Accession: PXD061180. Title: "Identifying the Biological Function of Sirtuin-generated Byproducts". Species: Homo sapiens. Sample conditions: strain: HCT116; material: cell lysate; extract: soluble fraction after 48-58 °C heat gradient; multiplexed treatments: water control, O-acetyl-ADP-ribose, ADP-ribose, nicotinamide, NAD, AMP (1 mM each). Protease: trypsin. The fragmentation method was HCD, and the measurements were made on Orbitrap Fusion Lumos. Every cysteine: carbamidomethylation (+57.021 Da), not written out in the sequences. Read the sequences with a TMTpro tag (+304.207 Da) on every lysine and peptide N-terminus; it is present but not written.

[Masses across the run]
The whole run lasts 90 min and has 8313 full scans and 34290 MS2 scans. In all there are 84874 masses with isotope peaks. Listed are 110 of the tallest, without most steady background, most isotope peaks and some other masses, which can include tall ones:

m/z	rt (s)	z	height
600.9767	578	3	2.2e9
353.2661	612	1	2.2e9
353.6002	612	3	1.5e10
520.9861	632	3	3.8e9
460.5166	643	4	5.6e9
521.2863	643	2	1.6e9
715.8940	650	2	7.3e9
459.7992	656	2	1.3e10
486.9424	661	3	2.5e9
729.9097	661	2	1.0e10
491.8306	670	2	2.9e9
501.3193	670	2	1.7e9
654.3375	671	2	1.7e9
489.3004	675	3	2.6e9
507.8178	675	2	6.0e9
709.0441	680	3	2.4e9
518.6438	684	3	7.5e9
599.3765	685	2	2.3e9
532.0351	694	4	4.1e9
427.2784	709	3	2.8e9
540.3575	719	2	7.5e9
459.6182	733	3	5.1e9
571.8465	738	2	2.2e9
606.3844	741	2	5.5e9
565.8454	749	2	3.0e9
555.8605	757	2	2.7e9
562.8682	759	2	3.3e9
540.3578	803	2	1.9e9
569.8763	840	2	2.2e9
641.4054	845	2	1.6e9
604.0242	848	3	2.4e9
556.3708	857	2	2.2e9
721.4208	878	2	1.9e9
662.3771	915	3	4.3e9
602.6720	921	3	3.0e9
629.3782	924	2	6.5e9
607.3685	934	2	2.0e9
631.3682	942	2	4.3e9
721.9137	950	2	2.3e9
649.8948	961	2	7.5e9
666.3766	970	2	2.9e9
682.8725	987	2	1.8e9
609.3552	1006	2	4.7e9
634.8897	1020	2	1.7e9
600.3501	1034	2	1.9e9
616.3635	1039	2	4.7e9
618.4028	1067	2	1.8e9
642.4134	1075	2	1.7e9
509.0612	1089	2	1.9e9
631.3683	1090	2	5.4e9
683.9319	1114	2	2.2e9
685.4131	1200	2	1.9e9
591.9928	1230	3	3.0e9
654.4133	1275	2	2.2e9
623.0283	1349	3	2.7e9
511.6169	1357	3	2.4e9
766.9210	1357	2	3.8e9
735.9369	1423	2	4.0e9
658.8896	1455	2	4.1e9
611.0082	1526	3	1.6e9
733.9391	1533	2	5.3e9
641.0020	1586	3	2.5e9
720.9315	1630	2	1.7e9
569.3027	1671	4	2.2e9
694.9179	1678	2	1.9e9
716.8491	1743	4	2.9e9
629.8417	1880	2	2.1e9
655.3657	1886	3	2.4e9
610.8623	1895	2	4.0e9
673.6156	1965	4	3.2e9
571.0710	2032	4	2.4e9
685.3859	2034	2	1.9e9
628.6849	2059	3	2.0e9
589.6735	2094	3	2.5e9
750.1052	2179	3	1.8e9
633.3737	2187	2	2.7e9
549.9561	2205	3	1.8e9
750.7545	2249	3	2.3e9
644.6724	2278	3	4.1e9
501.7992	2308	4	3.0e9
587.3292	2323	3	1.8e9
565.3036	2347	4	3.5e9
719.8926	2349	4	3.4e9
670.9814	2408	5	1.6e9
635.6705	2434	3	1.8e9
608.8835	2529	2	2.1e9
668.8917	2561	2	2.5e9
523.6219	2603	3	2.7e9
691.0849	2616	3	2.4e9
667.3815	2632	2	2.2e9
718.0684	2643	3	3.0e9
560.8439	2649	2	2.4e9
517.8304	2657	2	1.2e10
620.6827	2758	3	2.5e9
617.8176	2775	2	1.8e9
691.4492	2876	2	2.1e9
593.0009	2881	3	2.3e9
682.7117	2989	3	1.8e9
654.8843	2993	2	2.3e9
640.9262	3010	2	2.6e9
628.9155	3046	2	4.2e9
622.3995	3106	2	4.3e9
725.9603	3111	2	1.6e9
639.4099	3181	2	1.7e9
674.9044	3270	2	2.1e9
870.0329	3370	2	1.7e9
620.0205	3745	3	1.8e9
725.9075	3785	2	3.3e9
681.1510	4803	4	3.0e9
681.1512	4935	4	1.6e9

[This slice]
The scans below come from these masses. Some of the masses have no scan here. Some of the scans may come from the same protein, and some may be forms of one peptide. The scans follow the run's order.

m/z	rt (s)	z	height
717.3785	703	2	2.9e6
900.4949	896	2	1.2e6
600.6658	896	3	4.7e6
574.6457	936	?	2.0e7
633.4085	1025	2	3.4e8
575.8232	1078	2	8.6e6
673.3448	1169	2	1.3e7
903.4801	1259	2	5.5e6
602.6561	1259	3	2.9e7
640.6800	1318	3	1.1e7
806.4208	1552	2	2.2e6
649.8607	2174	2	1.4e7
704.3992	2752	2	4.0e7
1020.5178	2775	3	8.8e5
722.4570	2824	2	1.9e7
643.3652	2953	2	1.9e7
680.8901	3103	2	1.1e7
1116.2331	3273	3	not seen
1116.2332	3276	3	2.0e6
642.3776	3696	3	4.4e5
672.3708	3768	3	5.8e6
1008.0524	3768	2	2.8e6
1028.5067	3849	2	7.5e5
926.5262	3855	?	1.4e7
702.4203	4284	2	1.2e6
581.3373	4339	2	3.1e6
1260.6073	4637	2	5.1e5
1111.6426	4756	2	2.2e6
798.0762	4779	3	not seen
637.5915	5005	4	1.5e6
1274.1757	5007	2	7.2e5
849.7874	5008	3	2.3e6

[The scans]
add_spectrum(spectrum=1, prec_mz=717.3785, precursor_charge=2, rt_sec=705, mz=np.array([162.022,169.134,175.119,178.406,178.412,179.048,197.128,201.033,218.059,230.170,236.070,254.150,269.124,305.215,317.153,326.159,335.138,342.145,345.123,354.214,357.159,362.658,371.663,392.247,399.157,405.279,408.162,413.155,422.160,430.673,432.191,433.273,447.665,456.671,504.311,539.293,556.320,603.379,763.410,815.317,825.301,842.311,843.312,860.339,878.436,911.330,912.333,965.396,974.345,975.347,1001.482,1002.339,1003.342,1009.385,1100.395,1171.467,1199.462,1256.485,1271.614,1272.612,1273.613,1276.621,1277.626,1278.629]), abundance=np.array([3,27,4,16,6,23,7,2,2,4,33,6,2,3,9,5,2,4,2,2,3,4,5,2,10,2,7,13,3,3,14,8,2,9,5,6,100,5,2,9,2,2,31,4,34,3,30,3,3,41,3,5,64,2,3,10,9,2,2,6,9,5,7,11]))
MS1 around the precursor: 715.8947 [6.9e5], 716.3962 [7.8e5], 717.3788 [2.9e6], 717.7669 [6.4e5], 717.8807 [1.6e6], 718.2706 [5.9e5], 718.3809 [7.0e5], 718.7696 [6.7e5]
Best candidate: QAVCDPGNIR (prob. 0.99)
Source protein: DNA topoisomerase 2-binding protein 1 (TOPBP1, Q92547)
Matched peaks:
m/z 175.119: y1
m/z 269.124: int. PGN
m/z 305.215: tag ion
m/z 405.279: a1
m/z 433.273: b1
m/z 504.311: b2
m/z 539.293: y5-NH3
m/z 556.320: y5
m/z 603.379: b3
m/z 763.410: b4
m/z 878.436: b5
m/z 1001.482: y9

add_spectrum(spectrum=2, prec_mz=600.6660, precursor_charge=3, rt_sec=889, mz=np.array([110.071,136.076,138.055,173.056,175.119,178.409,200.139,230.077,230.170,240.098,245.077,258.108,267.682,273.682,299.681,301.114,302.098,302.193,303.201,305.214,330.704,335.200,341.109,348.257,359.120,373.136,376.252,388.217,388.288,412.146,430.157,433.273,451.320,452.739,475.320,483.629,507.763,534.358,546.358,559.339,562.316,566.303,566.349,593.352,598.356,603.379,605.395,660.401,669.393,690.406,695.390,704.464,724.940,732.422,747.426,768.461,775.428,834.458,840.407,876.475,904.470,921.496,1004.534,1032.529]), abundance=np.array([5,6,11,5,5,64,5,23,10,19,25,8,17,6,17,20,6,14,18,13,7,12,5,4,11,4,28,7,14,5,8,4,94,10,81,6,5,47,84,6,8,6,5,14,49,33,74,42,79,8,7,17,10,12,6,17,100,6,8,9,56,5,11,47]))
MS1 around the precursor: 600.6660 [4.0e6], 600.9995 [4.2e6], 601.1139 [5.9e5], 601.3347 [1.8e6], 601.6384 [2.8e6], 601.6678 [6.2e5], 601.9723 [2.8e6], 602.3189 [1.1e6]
Best candidate: AVAGGDEQVAM[Oxidation]K (prob. 0.99)
Source protein: RanBP-type and C3HC4-type zinc finger-containing protein 1 (RBCK1, Q9BYM8)
Matched peaks:
m/z 173.056: int. GD
m/z 230.077: int. GGD
m/z 240.098: int. EQ-H2O
m/z 245.077: int. DE
m/z 258.108: int. EQ
m/z 267.682: y2-CH4SO^2
m/z 299.681: y2^2
m/z 301.114: int. AGGD
m/z 302.098: int. GDE
m/z 303.201: y3-CH4SO^2
m/z 305.214: tag ion
m/z 335.200: y3^2
m/z 348.257: a1
m/z 359.120: int. GGDE
m/z 373.136: int. DEQ
m/z 376.252: b1
m/z 430.157: int. GDEQ
m/z 451.320: y1
m/z 475.320: b2
m/z 534.358: y2-CH4SO
m/z 546.358: b3
m/z 598.356: y2
m/z 603.379: b4
m/z 605.395: y3-CH4SO
m/z 660.401: b5
m/z 669.393: y3
m/z 704.464: y4-CH4SO
m/z 768.461: y4
m/z 775.428: b6
m/z 876.475: a7
m/z 904.470: b7
m/z 1004.534: a8
m/z 1032.529: b8

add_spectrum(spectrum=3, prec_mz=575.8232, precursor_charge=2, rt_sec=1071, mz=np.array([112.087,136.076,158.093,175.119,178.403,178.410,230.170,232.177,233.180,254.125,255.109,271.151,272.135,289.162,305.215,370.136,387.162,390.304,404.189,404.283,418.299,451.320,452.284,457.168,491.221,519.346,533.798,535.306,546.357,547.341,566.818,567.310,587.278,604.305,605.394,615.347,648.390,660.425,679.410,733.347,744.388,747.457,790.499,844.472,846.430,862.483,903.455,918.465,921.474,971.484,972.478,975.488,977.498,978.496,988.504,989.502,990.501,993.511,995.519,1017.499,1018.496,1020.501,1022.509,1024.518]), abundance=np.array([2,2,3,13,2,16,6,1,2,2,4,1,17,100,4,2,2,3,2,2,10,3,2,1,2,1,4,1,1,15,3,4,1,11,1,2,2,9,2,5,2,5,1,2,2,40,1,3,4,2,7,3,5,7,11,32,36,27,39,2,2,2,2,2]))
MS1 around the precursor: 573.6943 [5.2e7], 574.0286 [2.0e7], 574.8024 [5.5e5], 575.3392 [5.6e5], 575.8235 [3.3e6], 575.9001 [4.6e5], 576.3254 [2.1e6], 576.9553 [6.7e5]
Best candidate: LELSDNR (prob. 0.99)
Source protein: Acidic leucine-rich nuclear phosphoprotein 32 family member A (ANP32A, P39687)
Matched peaks:
m/z 112.087: imm(R-NH3)
m/z 158.093: y1-NH3
m/z 175.119: y1
m/z 271.151: y2-H2O
m/z 272.135: y2-NH3
m/z 289.162: y2
m/z 305.215: tag ion
m/z 387.162: y3-NH3
m/z 390.304: a1
m/z 404.189: y3
m/z 418.299: b1
m/z 491.221: y4
m/z 519.346: a2
m/z 547.341: b2
m/z 566.818: precursor-H2O^2
m/z 567.310: precursor-NH3^2
m/z 587.278: y5-NH3
m/z 604.305: y5
m/z 660.425: b3
m/z 733.347: y6
m/z 747.457: b4
m/z 844.472: b5-H2O
m/z 862.483: b5

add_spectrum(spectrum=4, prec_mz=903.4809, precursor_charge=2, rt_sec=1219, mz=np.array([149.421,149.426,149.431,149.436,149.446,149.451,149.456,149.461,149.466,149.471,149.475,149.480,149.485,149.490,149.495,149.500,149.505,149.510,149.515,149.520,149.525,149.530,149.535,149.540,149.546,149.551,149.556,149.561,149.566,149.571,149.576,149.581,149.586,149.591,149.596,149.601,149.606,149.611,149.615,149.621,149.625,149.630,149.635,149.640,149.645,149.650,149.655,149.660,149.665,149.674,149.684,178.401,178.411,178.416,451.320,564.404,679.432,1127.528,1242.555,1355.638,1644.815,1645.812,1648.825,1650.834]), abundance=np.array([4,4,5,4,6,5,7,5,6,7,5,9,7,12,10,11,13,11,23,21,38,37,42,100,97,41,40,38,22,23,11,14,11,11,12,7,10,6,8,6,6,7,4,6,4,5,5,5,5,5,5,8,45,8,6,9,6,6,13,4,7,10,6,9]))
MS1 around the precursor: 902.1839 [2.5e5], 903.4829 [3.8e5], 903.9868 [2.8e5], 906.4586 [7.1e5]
Best candidate: SNFSNSADDIK (prob. 0.90)
Source protein: Chromobox protein homolog 5 (CBX5, P45973)
Matched peaks:
m/z 451.320: y1
m/z 564.404: y2
m/z 679.432: y3
m/z 1127.528: b8
m/z 1242.555: b9
m/z 1355.638: b10

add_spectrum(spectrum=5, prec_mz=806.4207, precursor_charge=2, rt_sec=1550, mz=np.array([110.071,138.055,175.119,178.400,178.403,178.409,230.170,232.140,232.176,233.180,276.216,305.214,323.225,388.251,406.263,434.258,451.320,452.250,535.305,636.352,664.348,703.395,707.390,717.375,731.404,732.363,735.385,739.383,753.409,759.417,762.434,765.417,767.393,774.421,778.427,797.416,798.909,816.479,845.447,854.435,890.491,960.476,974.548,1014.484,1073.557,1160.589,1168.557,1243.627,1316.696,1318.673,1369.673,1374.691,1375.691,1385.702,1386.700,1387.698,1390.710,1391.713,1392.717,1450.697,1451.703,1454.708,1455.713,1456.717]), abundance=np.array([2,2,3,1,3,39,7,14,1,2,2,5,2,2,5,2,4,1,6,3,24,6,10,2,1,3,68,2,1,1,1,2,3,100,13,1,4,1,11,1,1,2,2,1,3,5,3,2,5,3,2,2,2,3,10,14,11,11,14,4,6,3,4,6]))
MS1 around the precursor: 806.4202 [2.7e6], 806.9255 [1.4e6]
Best candidate: M[Oxidation]SLDISAVQDGR (prob. 0.90)
Source protein: DNA topoisomerase 2-binding protein 1 (TOPBP1, Q92547)
Matched peaks:
m/z 175.119: y1
m/z 232.140: y2
m/z 305.214: tag ion
m/z 452.250: b1
m/z 703.395: b4-CH4SO
m/z 732.363: y7
m/z 767.393: b4
m/z 774.421: precursor-CH4SO^2
m/z 797.416: precursor-H2O^2
m/z 816.479: b5-CH4SO
m/z 845.447: y8
m/z 960.476: y9
m/z 974.548: b7-CH4SO
m/z 1073.557: y10
m/z 1160.589: y11
m/z 1316.696: b10-CH4SO

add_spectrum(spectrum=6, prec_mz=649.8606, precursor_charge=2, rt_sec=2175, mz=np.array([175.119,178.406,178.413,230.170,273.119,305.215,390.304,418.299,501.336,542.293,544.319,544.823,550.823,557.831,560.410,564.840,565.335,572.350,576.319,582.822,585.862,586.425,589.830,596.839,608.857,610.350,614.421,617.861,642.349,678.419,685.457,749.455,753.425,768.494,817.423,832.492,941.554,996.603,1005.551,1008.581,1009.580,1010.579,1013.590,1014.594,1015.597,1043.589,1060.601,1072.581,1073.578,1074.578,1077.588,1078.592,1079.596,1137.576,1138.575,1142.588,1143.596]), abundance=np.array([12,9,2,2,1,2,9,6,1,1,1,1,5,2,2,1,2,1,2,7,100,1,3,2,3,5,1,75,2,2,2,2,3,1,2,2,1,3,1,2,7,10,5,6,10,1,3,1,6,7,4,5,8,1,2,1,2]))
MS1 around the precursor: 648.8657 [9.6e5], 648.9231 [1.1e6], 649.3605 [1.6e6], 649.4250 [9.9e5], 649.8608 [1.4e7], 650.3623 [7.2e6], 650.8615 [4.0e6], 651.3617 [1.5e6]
Best candidate: IM[Oxidation]IAM[Oxidation]LDR (prob. 0.90)
Source protein: Grancalcin (GCA, P28676)
Matched peaks:
m/z 175.119: y1
m/z 273.119: y2-NH3
m/z 305.215: tag ion
m/z 390.304: a1
m/z 418.299: b1
m/z 501.336: b2-CH4SO
m/z 565.335: b2
m/z 614.421: b3-CH4SO
m/z 617.861: precursor-CH4SO^2
m/z 678.419: b3
m/z 685.457: b4-CH4SO
m/z 749.455: b4
m/z 817.423: y7-CH4SO
m/z 832.492: b5-CH4SO
m/z 1009.580: b6
m/z 1060.601: b7-CH4SO

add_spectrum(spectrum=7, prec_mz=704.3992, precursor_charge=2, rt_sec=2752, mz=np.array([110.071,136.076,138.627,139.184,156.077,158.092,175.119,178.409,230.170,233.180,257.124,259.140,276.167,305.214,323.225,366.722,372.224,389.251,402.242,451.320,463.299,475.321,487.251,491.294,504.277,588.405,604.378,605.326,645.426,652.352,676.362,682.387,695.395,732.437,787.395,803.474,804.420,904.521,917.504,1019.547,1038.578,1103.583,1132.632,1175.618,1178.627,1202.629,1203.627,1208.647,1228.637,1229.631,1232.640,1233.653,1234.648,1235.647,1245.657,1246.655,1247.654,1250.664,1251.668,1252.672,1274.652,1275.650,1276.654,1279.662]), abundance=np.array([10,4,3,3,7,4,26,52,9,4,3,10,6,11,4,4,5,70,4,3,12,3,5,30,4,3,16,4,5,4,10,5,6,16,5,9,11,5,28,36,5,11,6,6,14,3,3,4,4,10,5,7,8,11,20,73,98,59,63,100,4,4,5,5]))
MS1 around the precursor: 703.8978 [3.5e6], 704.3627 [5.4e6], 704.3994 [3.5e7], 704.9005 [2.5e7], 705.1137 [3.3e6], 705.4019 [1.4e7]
Best candidate: WLQATDLTR (prob. 0.99)
Source protein: E3 ubiquitin-protein ligase UBR2 (UBR2, Q8IWV8)
Matched peaks:
m/z 158.092: y1-NH3
m/z 175.119: y1
m/z 259.140: y2-NH3
m/z 276.167: y2
m/z 305.214: tag ion
m/z 372.224: y3-NH3
m/z 389.251: y3
m/z 463.299: a1
m/z 487.251: y4-NH3
m/z 491.294: b1
m/z 504.277: y4
m/z 604.378: b2
m/z 605.326: y5
m/z 676.362: y6
m/z 695.395: precursor-H2O^2
m/z 732.437: b3
m/z 787.395: y7-NH3
m/z 803.474: b4
m/z 804.420: y7
m/z 904.521: b5
m/z 917.504: y8
m/z 1019.547: b6
m/z 1132.632: b7

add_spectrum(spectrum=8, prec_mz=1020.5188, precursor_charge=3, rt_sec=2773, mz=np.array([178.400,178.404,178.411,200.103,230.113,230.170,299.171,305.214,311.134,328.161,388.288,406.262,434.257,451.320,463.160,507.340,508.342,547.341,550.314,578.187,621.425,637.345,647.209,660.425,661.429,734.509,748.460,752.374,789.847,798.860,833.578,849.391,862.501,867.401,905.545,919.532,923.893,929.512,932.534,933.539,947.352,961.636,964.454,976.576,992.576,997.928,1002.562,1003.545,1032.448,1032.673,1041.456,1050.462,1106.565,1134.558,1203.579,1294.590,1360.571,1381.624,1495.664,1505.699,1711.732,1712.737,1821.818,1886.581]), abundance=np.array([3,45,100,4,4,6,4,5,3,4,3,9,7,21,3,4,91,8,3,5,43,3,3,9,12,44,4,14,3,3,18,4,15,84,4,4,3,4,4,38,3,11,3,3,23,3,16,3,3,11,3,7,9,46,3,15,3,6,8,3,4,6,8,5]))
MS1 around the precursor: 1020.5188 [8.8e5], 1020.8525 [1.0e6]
Best candidate: TSGSDDPGICSNTDSTQAQVLLGK (prob. 0.99)
Source protein: EH domain-binding protein 1 (EHBP1, Q8NDI1)
Matched peaks:
m/z 200.103: int. QA
m/z 230.113: int. TQ
m/z 299.171: int. AQV
m/z 305.214: tag ion
m/z 328.161: int. QAQ
m/z 406.262: b1
m/z 451.320: y1
m/z 463.160: int. CSNT
m/z 508.342: y2
m/z 550.314: b3
m/z 621.425: y3
m/z 637.345: b4
m/z 734.509: y4
m/z 752.374: b5
m/z 833.578: y5
m/z 849.391: b6-H2O
m/z 867.401: b6
m/z 961.636: y6
m/z 964.454: b7
m/z 1032.673: y7
m/z 1106.565: a9
m/z 1134.558: b9
m/z 1294.590: b10
m/z 1381.624: b11
m/z 1495.664: b12
m/z 1711.732: b14
m/z 1712.737: b14+i

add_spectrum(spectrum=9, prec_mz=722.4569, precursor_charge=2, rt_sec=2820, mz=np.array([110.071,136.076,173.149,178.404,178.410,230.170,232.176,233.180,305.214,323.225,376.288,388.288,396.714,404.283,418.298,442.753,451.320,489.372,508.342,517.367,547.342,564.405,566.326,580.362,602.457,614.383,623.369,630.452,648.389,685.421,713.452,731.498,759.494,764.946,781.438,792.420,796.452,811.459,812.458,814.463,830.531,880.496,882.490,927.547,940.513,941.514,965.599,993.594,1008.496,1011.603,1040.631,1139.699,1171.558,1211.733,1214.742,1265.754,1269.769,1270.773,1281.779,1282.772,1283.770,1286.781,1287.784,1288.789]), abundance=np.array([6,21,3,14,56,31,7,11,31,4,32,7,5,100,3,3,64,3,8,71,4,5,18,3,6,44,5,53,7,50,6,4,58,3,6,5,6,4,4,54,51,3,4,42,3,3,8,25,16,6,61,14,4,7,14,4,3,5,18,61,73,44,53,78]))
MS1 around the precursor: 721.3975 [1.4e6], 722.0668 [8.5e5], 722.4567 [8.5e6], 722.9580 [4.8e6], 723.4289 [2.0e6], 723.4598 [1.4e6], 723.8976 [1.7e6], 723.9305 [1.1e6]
Best candidate: VLIEAYK (prob. 0.99)
Source protein: E3 ubiquitin-protein ligase UBR2 (UBR2, Q8IWV8)
Matched peaks:
m/z 136.076: imm(Y)
m/z 305.214: tag ion
m/z 376.288: a1
m/z 404.283: b1
m/z 451.320: y1
m/z 489.372: a2
m/z 517.367: b2
m/z 602.457: a3
m/z 614.383: y2
m/z 630.452: b3
m/z 685.421: y3
m/z 713.452: precursor-H2O^2
m/z 731.498: a4
m/z 759.494: b4
m/z 796.452: y4-H2O
m/z 814.463: y4
m/z 830.531: b5
m/z 927.547: y5
m/z 965.599: a6
m/z 993.594: b6
m/z 1040.631: y6

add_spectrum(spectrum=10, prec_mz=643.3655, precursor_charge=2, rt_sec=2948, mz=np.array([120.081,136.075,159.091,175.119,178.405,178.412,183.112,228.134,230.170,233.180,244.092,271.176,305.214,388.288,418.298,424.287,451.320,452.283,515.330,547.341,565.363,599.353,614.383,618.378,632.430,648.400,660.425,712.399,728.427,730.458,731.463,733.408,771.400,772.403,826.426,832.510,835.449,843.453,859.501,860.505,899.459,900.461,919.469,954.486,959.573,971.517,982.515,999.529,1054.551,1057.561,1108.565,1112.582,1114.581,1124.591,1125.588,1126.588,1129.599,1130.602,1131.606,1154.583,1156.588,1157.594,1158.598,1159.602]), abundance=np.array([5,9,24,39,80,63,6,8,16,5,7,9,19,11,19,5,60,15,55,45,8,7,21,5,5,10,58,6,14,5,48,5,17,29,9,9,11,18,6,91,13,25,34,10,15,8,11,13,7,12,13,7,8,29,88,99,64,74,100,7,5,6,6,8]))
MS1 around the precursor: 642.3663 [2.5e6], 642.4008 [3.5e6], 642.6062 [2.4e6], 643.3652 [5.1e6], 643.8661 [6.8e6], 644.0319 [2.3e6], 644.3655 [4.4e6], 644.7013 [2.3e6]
Best candidate: FFGDQVLR (prob. 0.90)
Source protein: Carboxypeptidase A4 (CPA4, Q9UI42)
Matched peaks:
m/z 120.081: imm(F)
m/z 175.119: y1
m/z 271.176: y2-NH3
m/z 305.214: tag ion
m/z 424.287: a1
m/z 452.283: b1
m/z 515.330: y4
m/z 599.353: b2
m/z 771.400: b4
m/z 899.459: b5

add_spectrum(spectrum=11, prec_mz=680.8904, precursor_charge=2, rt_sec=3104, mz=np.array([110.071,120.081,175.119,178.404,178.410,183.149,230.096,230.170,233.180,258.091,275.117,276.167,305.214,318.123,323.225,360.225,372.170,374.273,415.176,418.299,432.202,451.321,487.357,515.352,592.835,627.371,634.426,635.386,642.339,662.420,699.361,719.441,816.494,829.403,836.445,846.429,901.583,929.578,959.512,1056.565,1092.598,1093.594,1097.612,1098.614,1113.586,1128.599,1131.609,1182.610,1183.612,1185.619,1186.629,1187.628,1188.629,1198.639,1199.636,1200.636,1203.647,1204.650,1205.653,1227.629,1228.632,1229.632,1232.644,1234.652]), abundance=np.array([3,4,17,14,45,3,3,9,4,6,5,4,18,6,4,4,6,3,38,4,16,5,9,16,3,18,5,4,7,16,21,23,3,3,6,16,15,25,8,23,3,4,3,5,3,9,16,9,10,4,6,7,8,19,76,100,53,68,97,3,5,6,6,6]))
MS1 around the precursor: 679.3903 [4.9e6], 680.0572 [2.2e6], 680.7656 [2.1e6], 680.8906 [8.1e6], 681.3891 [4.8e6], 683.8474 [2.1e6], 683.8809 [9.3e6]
Best candidate: PLFGPLPCR (prob. 0.99)
Source protein: E3 ubiquitin-protein ligase UBR2 (UBR2, Q8IWV8)
Matched peaks:
m/z 120.081: imm(F)
m/z 175.119: y1
m/z 305.214: tag ion
m/z 318.123: y2-NH3
m/z 374.273: a1
m/z 415.176: y3-NH3
m/z 432.202: y3
m/z 487.357: a2
m/z 515.352: b2
m/z 634.426: a3
m/z 642.339: y5
m/z 662.420: b3
m/z 699.361: y6
m/z 719.441: b4
m/z 816.494: b5
m/z 829.403: y7-NH3
m/z 846.429: y7
m/z 901.583: a6
m/z 929.578: b6
m/z 959.512: y8

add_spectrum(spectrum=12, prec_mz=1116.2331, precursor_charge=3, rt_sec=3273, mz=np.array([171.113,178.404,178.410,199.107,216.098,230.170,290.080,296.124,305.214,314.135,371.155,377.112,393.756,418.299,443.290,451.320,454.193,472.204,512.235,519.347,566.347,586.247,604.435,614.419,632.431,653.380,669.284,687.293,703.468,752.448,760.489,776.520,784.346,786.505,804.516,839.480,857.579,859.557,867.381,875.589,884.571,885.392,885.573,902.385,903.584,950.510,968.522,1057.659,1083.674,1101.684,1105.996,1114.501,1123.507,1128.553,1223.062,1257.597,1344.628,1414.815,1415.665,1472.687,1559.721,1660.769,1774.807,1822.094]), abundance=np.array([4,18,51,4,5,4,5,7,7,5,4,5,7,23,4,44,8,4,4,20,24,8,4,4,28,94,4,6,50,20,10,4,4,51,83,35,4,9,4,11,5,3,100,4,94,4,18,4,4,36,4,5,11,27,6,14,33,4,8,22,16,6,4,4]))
Best candidate: LTLATVPTPSEGTNTSGASECESVSDK (prob. 0.99)
Source protein: Polycomb group RING finger protein 2 (PCGF2, P35227)
Matched peaks:
m/z 171.113: int. PT-CO
m/z 199.107: int. PT
m/z 216.098: int. TN
m/z 290.080: int. EC
m/z 296.124: int. PSE-H2O
m/z 305.214: tag ion
m/z 314.135: int. PSE
m/z 371.155: int. PSEG
m/z 377.112: int. SEC
m/z 418.299: b1
m/z 451.320: y1
m/z 472.204: int. PSEGT
m/z 512.235: int. PTPSE
m/z 519.347: b2
m/z 566.347: y2
m/z 586.247: int. PSEGTN
m/z 604.435: a3
m/z 614.419: b3-H2O
m/z 632.431: b3
m/z 653.380: y3
m/z 703.468: b4
m/z 752.448: y4
m/z 776.520: a5
m/z 786.505: b5-H2O
m/z 804.516: b5
m/z 839.480: y5
m/z 875.589: a6
m/z 885.573: b6-H2O
m/z 903.584: b6
m/z 950.510: y6-H2O
m/z 968.522: y6
m/z 1083.674: b8-H2O
m/z 1101.684: b8
m/z 1114.501: y19-H2O^2
m/z 1123.507: y19^2
m/z 1128.553: y7
m/z 1257.597: y8
m/z 1344.628: y9
m/z 1414.815: b11
m/z 1415.665: y10
m/z 1472.687: y11
m/z 1559.721: y12
m/z 1660.769: y13
m/z 1774.807: y14

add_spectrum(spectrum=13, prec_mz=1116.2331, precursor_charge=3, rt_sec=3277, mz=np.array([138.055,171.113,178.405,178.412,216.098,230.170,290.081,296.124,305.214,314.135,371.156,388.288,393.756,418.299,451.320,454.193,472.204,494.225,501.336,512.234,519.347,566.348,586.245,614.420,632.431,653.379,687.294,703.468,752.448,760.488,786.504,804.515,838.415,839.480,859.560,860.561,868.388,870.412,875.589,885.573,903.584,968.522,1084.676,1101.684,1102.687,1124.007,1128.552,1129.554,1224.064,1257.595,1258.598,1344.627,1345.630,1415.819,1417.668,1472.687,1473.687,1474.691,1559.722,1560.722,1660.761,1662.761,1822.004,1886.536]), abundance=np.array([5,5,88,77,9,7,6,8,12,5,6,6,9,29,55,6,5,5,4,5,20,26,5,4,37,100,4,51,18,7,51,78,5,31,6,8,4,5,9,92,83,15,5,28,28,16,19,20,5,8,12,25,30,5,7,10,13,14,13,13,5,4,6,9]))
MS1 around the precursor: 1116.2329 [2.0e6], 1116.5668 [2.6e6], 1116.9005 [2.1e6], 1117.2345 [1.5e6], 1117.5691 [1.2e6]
Same precursor as scan 12 and at about the same time. Shared peaks include that scan's y5, y6, y7, y8, y9, y11, y12 and y13.
Best candidate: LTLATVPTPSEGTNTSGASECESVSDK (prob. 0.99)
Source protein: Polycomb group RING finger protein 2 (PCGF2, P35227)
Matched peaks:
m/z 216.098: int. TN
m/z 290.081: int. EC
m/z 296.124: int. PSE-H2O
m/z 305.214: tag ion
m/z 314.135: int. PSE
m/z 371.156: int. PSEG
m/z 418.299: b1
m/z 451.320: y1
m/z 472.204: int. PSEGT
m/z 501.336: b2-H2O
m/z 512.234: int. PTPSE
m/z 519.347: b2
m/z 566.348: y2
m/z 586.245: int. PSEGTN
m/z 614.420: b3-H2O
m/z 632.431: b3
m/z 653.379: y3
m/z 703.468: b4
m/z 752.448: y4
m/z 786.504: b5-H2O
m/z 804.515: b5
m/z 839.480: y5
m/z 875.589: a6
m/z 885.573: b6-H2O
m/z 903.584: b6
m/z 968.522: y6
m/z 1101.684: b8
m/z 1102.687: b8+i
m/z 1128.552: y7
m/z 1129.554: y7+i
m/z 1257.595: y8
m/z 1344.627: y9
m/z 1345.630: y9+i
m/z 1472.687: y11
m/z 1473.687: y11+i
m/z 1474.691: y11+2i
m/z 1559.722: y12
m/z 1560.722: y12+i
m/z 1660.761: y13

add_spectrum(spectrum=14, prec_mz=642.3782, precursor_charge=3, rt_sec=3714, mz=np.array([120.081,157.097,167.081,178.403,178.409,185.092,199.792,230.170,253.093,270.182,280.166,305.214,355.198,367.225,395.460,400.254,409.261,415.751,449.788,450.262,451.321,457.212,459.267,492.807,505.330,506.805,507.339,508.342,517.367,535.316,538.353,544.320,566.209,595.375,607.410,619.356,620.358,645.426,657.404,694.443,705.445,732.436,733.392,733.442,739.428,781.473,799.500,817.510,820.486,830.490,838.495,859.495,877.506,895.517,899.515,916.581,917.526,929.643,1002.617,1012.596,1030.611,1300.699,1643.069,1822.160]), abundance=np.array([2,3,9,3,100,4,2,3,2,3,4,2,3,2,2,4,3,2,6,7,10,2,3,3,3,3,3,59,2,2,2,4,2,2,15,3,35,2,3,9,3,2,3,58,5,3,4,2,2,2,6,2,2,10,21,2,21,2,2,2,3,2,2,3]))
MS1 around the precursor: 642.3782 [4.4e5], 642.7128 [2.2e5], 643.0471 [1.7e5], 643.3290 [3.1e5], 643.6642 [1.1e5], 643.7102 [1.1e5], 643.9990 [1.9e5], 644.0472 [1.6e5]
Best candidate: SLDLPSIGGSSVGK (prob. 0.99)
Source protein: Synergin gamma (SYNRG, Q9UMZ2)
Matched peaks:
m/z 157.097: int. VG
m/z 167.081: int. PS-H2O
m/z 185.092: int. PS
m/z 305.214: tag ion
m/z 355.198: int. PSIG
m/z 451.321: y1
m/z 505.330: b2
m/z 508.342: y2
m/z 607.410: y3
m/z 620.358: b3
m/z 694.443: y4
m/z 705.445: a4
m/z 733.442: b4
m/z 781.473: y5
m/z 820.486: y6-H2O
m/z 830.490: b5
m/z 838.495: y6
m/z 877.506: y7-H2O
m/z 895.517: y7
m/z 899.515: b6-H2O
m/z 917.526: b6
m/z 1002.617: a7
m/z 1012.596: b7-H2O
m/z 1030.611: b7
m/z 1300.699: b11-H2O

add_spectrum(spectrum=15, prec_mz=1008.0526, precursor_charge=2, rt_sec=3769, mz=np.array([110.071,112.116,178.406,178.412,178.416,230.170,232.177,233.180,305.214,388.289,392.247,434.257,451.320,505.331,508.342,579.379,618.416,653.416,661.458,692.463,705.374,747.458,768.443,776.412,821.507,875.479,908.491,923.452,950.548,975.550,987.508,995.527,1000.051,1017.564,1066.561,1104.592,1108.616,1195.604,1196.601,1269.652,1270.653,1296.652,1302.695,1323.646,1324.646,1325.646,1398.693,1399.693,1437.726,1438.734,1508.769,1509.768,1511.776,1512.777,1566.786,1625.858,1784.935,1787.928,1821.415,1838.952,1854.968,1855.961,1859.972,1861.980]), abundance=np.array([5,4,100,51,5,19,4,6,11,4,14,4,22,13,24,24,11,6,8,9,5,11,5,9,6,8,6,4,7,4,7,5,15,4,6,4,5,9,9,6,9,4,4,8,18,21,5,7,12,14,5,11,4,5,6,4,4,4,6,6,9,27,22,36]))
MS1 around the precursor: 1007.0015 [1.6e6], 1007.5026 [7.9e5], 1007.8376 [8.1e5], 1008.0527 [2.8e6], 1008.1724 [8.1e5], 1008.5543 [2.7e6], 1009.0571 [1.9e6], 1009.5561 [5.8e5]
Best candidate: SLLECSAEEIAGK (prob. 0.99)
Source protein: E3 ubiquitin-protein ligase UBR2 (UBR2, Q8IWV8)
Matched peaks:
m/z 305.214: tag ion
m/z 392.247: b1
m/z 451.320: y1
m/z 505.331: b2
m/z 508.342: y2
m/z 579.379: y3
m/z 618.416: b3
m/z 692.463: y4
m/z 747.458: b4
m/z 821.507: y5
m/z 950.548: y6
m/z 1108.616: y8
m/z 1323.646: b9

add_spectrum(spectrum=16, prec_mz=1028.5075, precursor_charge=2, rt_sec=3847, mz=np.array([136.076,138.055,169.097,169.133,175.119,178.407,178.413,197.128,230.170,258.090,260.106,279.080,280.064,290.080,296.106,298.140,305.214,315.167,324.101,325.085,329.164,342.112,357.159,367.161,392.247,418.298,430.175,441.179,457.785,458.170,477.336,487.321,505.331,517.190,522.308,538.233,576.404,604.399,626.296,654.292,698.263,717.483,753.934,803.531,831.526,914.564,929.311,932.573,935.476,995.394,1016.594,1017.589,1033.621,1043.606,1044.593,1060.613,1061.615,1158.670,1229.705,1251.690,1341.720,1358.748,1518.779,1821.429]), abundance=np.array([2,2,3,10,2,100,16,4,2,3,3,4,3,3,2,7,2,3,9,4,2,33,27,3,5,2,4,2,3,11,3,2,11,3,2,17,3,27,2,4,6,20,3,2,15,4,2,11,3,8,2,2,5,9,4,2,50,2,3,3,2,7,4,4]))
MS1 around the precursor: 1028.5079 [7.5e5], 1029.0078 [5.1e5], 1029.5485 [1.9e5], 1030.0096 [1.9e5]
Best candidate: SLVLNTEPAECPVCY (prob. 0.99)
Source protein: RanBP-type and C3HC4-type zinc finger-containing protein 1 (RBCK1, Q9BYM8)
Matched peaks:
m/z 136.076: imm(Y)
m/z 169.097: int. PA
m/z 169.133: int. PV-CO
m/z 197.128: int. PV
m/z 258.090: int. CP
m/z 260.106: int. VC
m/z 290.080: int. EC
m/z 298.140: int. EPA
m/z 305.214: tag ion
m/z 324.101: y2-H2O
m/z 342.112: y2
m/z 357.159: int. CPV
m/z 392.247: b1
m/z 441.179: y3
m/z 458.170: int. PAEC
m/z 477.336: a2
m/z 487.321: b2-H2O
m/z 505.331: b2
m/z 517.190: int. CPVC
m/z 538.233: y4
m/z 576.404: a3
m/z 604.399: b3
m/z 654.292: int. PAECPV
m/z 698.263: y5
m/z 717.483: b4
m/z 803.531: a5
m/z 831.526: b5
m/z 914.564: b6-H2O
m/z 932.573: b6
m/z 995.394: y8
m/z 1033.621: a7
m/z 1043.606: b7-H2O
m/z 1044.593: b7-NH3
m/z 1061.615: b7
m/z 1158.670: b8
m/z 1229.705: b9
m/z 1341.720: b10-NH3
m/z 1358.748: b10
m/z 1518.779: b11

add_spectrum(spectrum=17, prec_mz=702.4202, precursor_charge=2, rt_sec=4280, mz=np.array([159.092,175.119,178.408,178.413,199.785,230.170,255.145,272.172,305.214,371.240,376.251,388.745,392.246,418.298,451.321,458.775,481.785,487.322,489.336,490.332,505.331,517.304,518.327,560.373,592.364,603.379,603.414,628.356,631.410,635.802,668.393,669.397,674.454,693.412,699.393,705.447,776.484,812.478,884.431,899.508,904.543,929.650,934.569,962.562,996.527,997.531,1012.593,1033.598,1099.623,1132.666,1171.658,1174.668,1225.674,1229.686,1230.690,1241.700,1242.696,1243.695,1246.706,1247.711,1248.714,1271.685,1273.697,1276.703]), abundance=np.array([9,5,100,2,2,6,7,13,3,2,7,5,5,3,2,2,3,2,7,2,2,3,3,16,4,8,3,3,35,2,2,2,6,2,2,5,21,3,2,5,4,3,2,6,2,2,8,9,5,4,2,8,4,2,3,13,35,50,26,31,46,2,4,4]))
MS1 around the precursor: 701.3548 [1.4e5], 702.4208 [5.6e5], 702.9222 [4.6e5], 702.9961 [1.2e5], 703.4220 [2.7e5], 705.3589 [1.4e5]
Best candidate: SLSLAWAVPR (prob. 0.99)
Source protein: Ephrin type-B receptor 4 (EPHB4, P54760)
Matched peaks:
m/z 159.092: imm(W)
m/z 175.119: y1
m/z 255.145: y2-NH3
m/z 272.172: y2
m/z 305.214: tag ion
m/z 371.240: y3
m/z 392.246: b1
m/z 487.322: b2-H2O
m/z 505.331: b2
m/z 592.364: b3
m/z 628.356: y5
m/z 693.412: precursor-H2O^2
m/z 699.393: y6
m/z 705.447: b4
m/z 776.484: b5
m/z 812.478: y7
m/z 899.508: y8
m/z 934.569: a6
m/z 962.562: b6
m/z 1012.593: y9
m/z 1033.598: b7
m/z 1132.666: b8

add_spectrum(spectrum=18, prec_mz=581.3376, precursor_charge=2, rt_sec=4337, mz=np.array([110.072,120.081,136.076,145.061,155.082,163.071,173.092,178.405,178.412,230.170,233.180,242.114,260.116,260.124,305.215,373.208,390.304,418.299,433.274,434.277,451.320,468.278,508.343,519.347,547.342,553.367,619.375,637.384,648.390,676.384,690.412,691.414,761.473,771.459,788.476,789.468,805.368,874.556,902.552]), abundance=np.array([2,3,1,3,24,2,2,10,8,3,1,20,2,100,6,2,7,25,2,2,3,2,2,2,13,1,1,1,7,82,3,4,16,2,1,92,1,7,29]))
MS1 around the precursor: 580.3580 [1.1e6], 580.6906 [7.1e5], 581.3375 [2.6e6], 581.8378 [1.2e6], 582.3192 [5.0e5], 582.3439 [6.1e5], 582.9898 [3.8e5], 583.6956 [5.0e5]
Best candidate: IEELLPGS (prob. 0.99)
Source protein: Serpin B9 (SERPINB9, P50453)
Matched peaks:
m/z 145.061: y2-H2O
m/z 155.082: int. PG
m/z 163.071: y2
m/z 242.114: y3-H2O
m/z 260.124: y3
m/z 305.215: tag ion
m/z 373.208: y4
m/z 390.304: a1
m/z 418.299: b1
m/z 468.278: y5-H2O
m/z 519.347: a2
m/z 547.342: b2
m/z 648.390: a3
m/z 676.384: b3
m/z 761.473: a4
m/z 771.459: b4-H2O
m/z 789.468: b4
m/z 874.556: a5
m/z 902.552: b5

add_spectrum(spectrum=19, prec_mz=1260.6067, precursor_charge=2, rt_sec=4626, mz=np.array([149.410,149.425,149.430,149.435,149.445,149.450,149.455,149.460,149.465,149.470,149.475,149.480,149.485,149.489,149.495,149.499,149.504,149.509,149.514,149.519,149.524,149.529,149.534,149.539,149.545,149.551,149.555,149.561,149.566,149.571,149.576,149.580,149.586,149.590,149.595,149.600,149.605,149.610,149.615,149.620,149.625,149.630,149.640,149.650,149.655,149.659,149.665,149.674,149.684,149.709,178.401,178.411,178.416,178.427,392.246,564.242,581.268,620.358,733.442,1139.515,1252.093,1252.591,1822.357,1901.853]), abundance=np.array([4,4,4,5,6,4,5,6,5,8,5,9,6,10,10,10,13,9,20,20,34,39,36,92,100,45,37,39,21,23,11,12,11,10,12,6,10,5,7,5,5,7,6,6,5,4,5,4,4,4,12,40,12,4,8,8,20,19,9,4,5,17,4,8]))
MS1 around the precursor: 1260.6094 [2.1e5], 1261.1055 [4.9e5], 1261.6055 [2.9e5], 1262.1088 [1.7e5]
Best candidate: SLDLFNCEVTNLNDYREN (prob. 0.60); else anything else (prob. 0.40)
Source protein: Acidic leucine-rich nuclear phosphoprotein 32 family member A (ANP32A, P39687), if the peptide is right
Matched peaks:
m/z 392.246: b1
m/z 564.242: y4-NH3
m/z 581.268: y4
m/z 620.358: b3
m/z 733.442: b4
m/z 1252.093: precursor-NH3^2

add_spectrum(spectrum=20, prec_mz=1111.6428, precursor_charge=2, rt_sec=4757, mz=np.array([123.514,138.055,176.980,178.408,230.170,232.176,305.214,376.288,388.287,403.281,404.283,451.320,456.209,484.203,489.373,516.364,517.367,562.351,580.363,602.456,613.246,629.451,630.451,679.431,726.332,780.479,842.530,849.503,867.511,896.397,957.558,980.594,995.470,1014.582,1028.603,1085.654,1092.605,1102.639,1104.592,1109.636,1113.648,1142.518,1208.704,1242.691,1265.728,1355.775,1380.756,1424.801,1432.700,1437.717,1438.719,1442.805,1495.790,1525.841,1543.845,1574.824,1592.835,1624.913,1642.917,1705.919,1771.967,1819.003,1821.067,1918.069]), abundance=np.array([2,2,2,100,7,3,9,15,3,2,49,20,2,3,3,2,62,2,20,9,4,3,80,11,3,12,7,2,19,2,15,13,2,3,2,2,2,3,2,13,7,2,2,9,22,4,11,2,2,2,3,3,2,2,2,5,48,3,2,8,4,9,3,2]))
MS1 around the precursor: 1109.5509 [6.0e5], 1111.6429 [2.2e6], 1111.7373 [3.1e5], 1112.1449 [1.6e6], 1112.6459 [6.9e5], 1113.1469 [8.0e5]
Best candidate: VLLPDDGVELSTVEK (prob. 0.99)
Source protein: Serpin B9 (SERPINB9, P50453)
Matched peaks:
m/z 305.214: tag ion
m/z 376.288: a1
m/z 404.283: b1
m/z 451.320: y1
m/z 484.203: int. PDDGV
m/z 489.373: a2
m/z 517.367: b2
m/z 562.351: y2-H2O
m/z 580.363: y2
m/z 602.456: a3
m/z 613.246: int. PDDGVE
m/z 630.451: b3
m/z 679.431: y3
m/z 780.479: y4
m/z 842.530: b5
m/z 849.503: y5-H2O
m/z 867.511: y5
m/z 957.558: b6
m/z 980.594: y6
m/z 1014.582: b7
m/z 1085.654: a8
m/z 1092.605: y7-NH3
m/z 1102.639: precursor-H2O^2
m/z 1109.636: y7
m/z 1113.648: b8
m/z 1208.704: y8
m/z 1242.691: b9
m/z 1265.728: y9
m/z 1355.775: b10
m/z 1380.756: y10
m/z 1424.801: b11-H2O
m/z 1442.805: b11
m/z 1495.790: y11
m/z 1525.841: b12-H2O
m/z 1543.845: b12
m/z 1574.824: y12-H2O
m/z 1592.835: y12
m/z 1624.913: b13-H2O
m/z 1642.917: b13
m/z 1705.919: y13
m/z 1771.967: b14
m/z 1819.003: y14

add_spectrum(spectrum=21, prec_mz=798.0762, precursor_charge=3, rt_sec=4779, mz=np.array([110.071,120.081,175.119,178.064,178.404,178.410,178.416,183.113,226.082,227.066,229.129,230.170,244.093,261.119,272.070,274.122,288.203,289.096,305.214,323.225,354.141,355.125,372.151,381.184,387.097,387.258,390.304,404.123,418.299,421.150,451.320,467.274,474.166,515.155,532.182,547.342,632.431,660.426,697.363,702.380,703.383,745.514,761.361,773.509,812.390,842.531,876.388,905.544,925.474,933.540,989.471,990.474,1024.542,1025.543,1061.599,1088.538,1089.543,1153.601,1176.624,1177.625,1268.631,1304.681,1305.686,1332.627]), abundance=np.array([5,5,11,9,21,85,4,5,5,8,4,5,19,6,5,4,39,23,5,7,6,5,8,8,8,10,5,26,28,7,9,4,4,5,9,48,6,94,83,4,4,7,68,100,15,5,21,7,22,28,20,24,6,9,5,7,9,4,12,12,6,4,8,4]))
Best candidate: IELLCQDQVLDPNM[Oxidation]DLR (prob. 0.99)
Source protein: WD repeat-containing protein 48 (WDR48, Q8TAF3)
Matched peaks:
m/z 175.119: y1
m/z 244.093: int. QD
m/z 274.122: int. LC
m/z 288.203: y2
m/z 289.096: int. CQ
m/z 305.214: tag ion
m/z 372.151: int. QDQ
m/z 381.184: y6^2
m/z 390.304: a1
m/z 404.123: int. CQD
m/z 418.299: b1
m/z 474.166: int. DPNM[Oxidation]
m/z 532.182: int. CQDQ
m/z 547.342: b2
m/z 632.431: a3
m/z 660.426: b3
m/z 697.363: y6-CH4SO
m/z 745.514: a4
m/z 761.361: y6
m/z 773.509: b4
m/z 812.390: y7-CH4SO
m/z 876.388: y7
m/z 905.544: a5
m/z 925.474: y8-CH4SO
m/z 933.540: b5
m/z 989.471: y8
m/z 990.474: y8+i
m/z 1024.542: y9-CH4SO
m/z 1061.599: b6
m/z 1088.538: y9
m/z 1089.543: y9+i
m/z 1176.624: b7
m/z 1177.625: b7+i
m/z 1304.681: b8

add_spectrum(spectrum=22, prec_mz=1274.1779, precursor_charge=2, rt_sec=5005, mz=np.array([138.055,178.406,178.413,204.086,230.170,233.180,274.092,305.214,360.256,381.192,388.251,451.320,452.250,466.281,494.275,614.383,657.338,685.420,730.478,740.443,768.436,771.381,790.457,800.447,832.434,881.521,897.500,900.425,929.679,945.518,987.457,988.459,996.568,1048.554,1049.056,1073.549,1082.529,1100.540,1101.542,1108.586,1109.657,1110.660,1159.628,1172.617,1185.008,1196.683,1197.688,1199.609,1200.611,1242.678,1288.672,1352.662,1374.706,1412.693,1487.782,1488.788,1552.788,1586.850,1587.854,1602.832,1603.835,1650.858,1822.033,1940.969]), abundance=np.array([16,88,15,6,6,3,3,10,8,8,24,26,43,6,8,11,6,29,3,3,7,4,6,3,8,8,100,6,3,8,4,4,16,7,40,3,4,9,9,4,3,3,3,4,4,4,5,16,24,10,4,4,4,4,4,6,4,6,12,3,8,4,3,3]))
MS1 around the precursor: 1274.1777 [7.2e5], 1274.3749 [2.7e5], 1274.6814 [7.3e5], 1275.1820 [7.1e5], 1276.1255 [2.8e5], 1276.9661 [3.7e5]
Best candidate: M[Oxidation]PPWIYNESLVPDAYK (prob. 0.99)
Source protein: Synergin gamma (SYNRG, Q9UMZ2)
Matched peaks:
m/z 305.214: tag ion
m/z 381.192: int. PPW
m/z 451.320: y1
m/z 452.250: b1
m/z 494.275: int. PPWI
m/z 614.383: y2
m/z 657.338: int. PPWIY
m/z 685.420: y3
m/z 768.436: b4-CH4SO
m/z 771.381: int. PPWIYN
m/z 800.447: y4
m/z 832.434: b4
m/z 881.521: b5-CH4SO
m/z 897.500: y5
m/z 945.518: b5
m/z 996.568: y6
m/z 1048.554: y15^2
m/z 1108.586: b6
m/z 1109.657: y7
m/z 1110.660: y7+i
m/z 1196.683: y8
m/z 1197.688: y8+i
m/z 1374.706: b9-CH4SO
m/z 1487.782: b10-CH4SO
m/z 1488.788: b10-CH4SO+i
m/z 1586.850: b11-CH4SO
m/z 1602.832: y11
m/z 1650.858: b11

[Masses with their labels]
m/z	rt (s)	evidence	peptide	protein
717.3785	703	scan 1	QAVCDPGNIR	TOPBP1
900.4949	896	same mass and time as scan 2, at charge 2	AVAGGDEQVAM[Oxidation]K	RBCK1
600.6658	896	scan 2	AVAGGDEQVAM[Oxidation]K	RBCK1
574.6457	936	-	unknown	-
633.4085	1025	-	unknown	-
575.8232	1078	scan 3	LELSDNR	ANP32A
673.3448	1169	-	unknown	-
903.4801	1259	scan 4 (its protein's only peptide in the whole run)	SNFSNSADDIK	CBX5 (rests on one peptide)
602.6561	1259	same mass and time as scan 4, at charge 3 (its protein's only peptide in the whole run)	SNFSNSADDIK	CBX5 (rests on one peptide)
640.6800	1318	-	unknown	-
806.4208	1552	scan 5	M[Oxidation]SLDISAVQDGR	TOPBP1
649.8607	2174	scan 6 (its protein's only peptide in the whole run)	IM[Oxidation]IAM[Oxidation]LDR	GCA (rests on one peptide)
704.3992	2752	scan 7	WLQATDLTR	UBR2
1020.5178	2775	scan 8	TSGSDDPGICSNTDSTQAQVLLGK	EHBP1
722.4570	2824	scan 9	VLIEAYK	UBR2
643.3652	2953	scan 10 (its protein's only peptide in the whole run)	FFGDQVLR	CPA4 (rests on one peptide)
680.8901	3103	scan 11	PLFGPLPCR	UBR2
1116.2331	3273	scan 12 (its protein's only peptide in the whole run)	LTLATVPTPSEGTNTSGASECESVSDK	PCGF2 (rests on one peptide)
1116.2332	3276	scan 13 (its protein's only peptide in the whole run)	LTLATVPTPSEGTNTSGASECESVSDK	PCGF2 (rests on one peptide)
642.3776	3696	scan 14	SLDLPSIGGSSVGK	SYNRG
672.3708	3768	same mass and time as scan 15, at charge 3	SLLECSAEEIAGK	UBR2
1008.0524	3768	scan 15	SLLECSAEEIAGK	UBR2
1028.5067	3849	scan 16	SLVLNTEPAECPVCY	RBCK1
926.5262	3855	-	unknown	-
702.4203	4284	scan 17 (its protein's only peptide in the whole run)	SLSLAWAVPR	EPHB4 (rests on one peptide)
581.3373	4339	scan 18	IEELLPGS	SERPINB9
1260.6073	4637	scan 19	SLDLFNCEVTNLNDYREN (uncertain)	ANP32A, if the peptide is right
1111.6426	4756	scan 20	VLLPDDGVELSTVEK	SERPINB9
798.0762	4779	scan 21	IELLCQDQVLDPNM[Oxidation]DLR	WDR48
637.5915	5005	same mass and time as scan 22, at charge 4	M[Oxidation]PPWIYNESLVPDAYK	SYNRG
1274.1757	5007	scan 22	M[Oxidation]PPWIYNESLVPDAYK	SYNRG
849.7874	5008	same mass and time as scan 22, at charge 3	M[Oxidation]PPWIYNESLVPDAYK	SYNRG

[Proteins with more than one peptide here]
- Scans 1 and 5: 2 peptides of DNA topoisomerase 2-binding protein 1 (TOPBP1, Q92547). These scans cover residues 997-1008 and 1197-1206 of its 1522 residues.
- Scans 2 and 16: 2 peptides of RanBP-type and C3HC4-type zinc finger-containing protein 1 (RBCK1, Q9BYM8). These scans cover residues 18-29 and 272-286 of its 510 residues.
- Scans 7, 9, 11 and 15: 4 peptides of E3 ubiquitin-protein ligase UBR2 (UBR2, Q8IWV8). These scans cover residues 15-36, 561-567 and 1353-1361 of its 1755 residues.
- Scans 14 and 22: 2 peptides of Synergin gamma (SYNRG, Q9UMZ2). These scans cover residues 289-304 and 812-825 of its 1314 residues.
- Scans 18 and 20: 2 peptides of Serpin B9 (SERPINB9, P50453). These scans cover residues 144-151 and 230-244 of its 376 residues.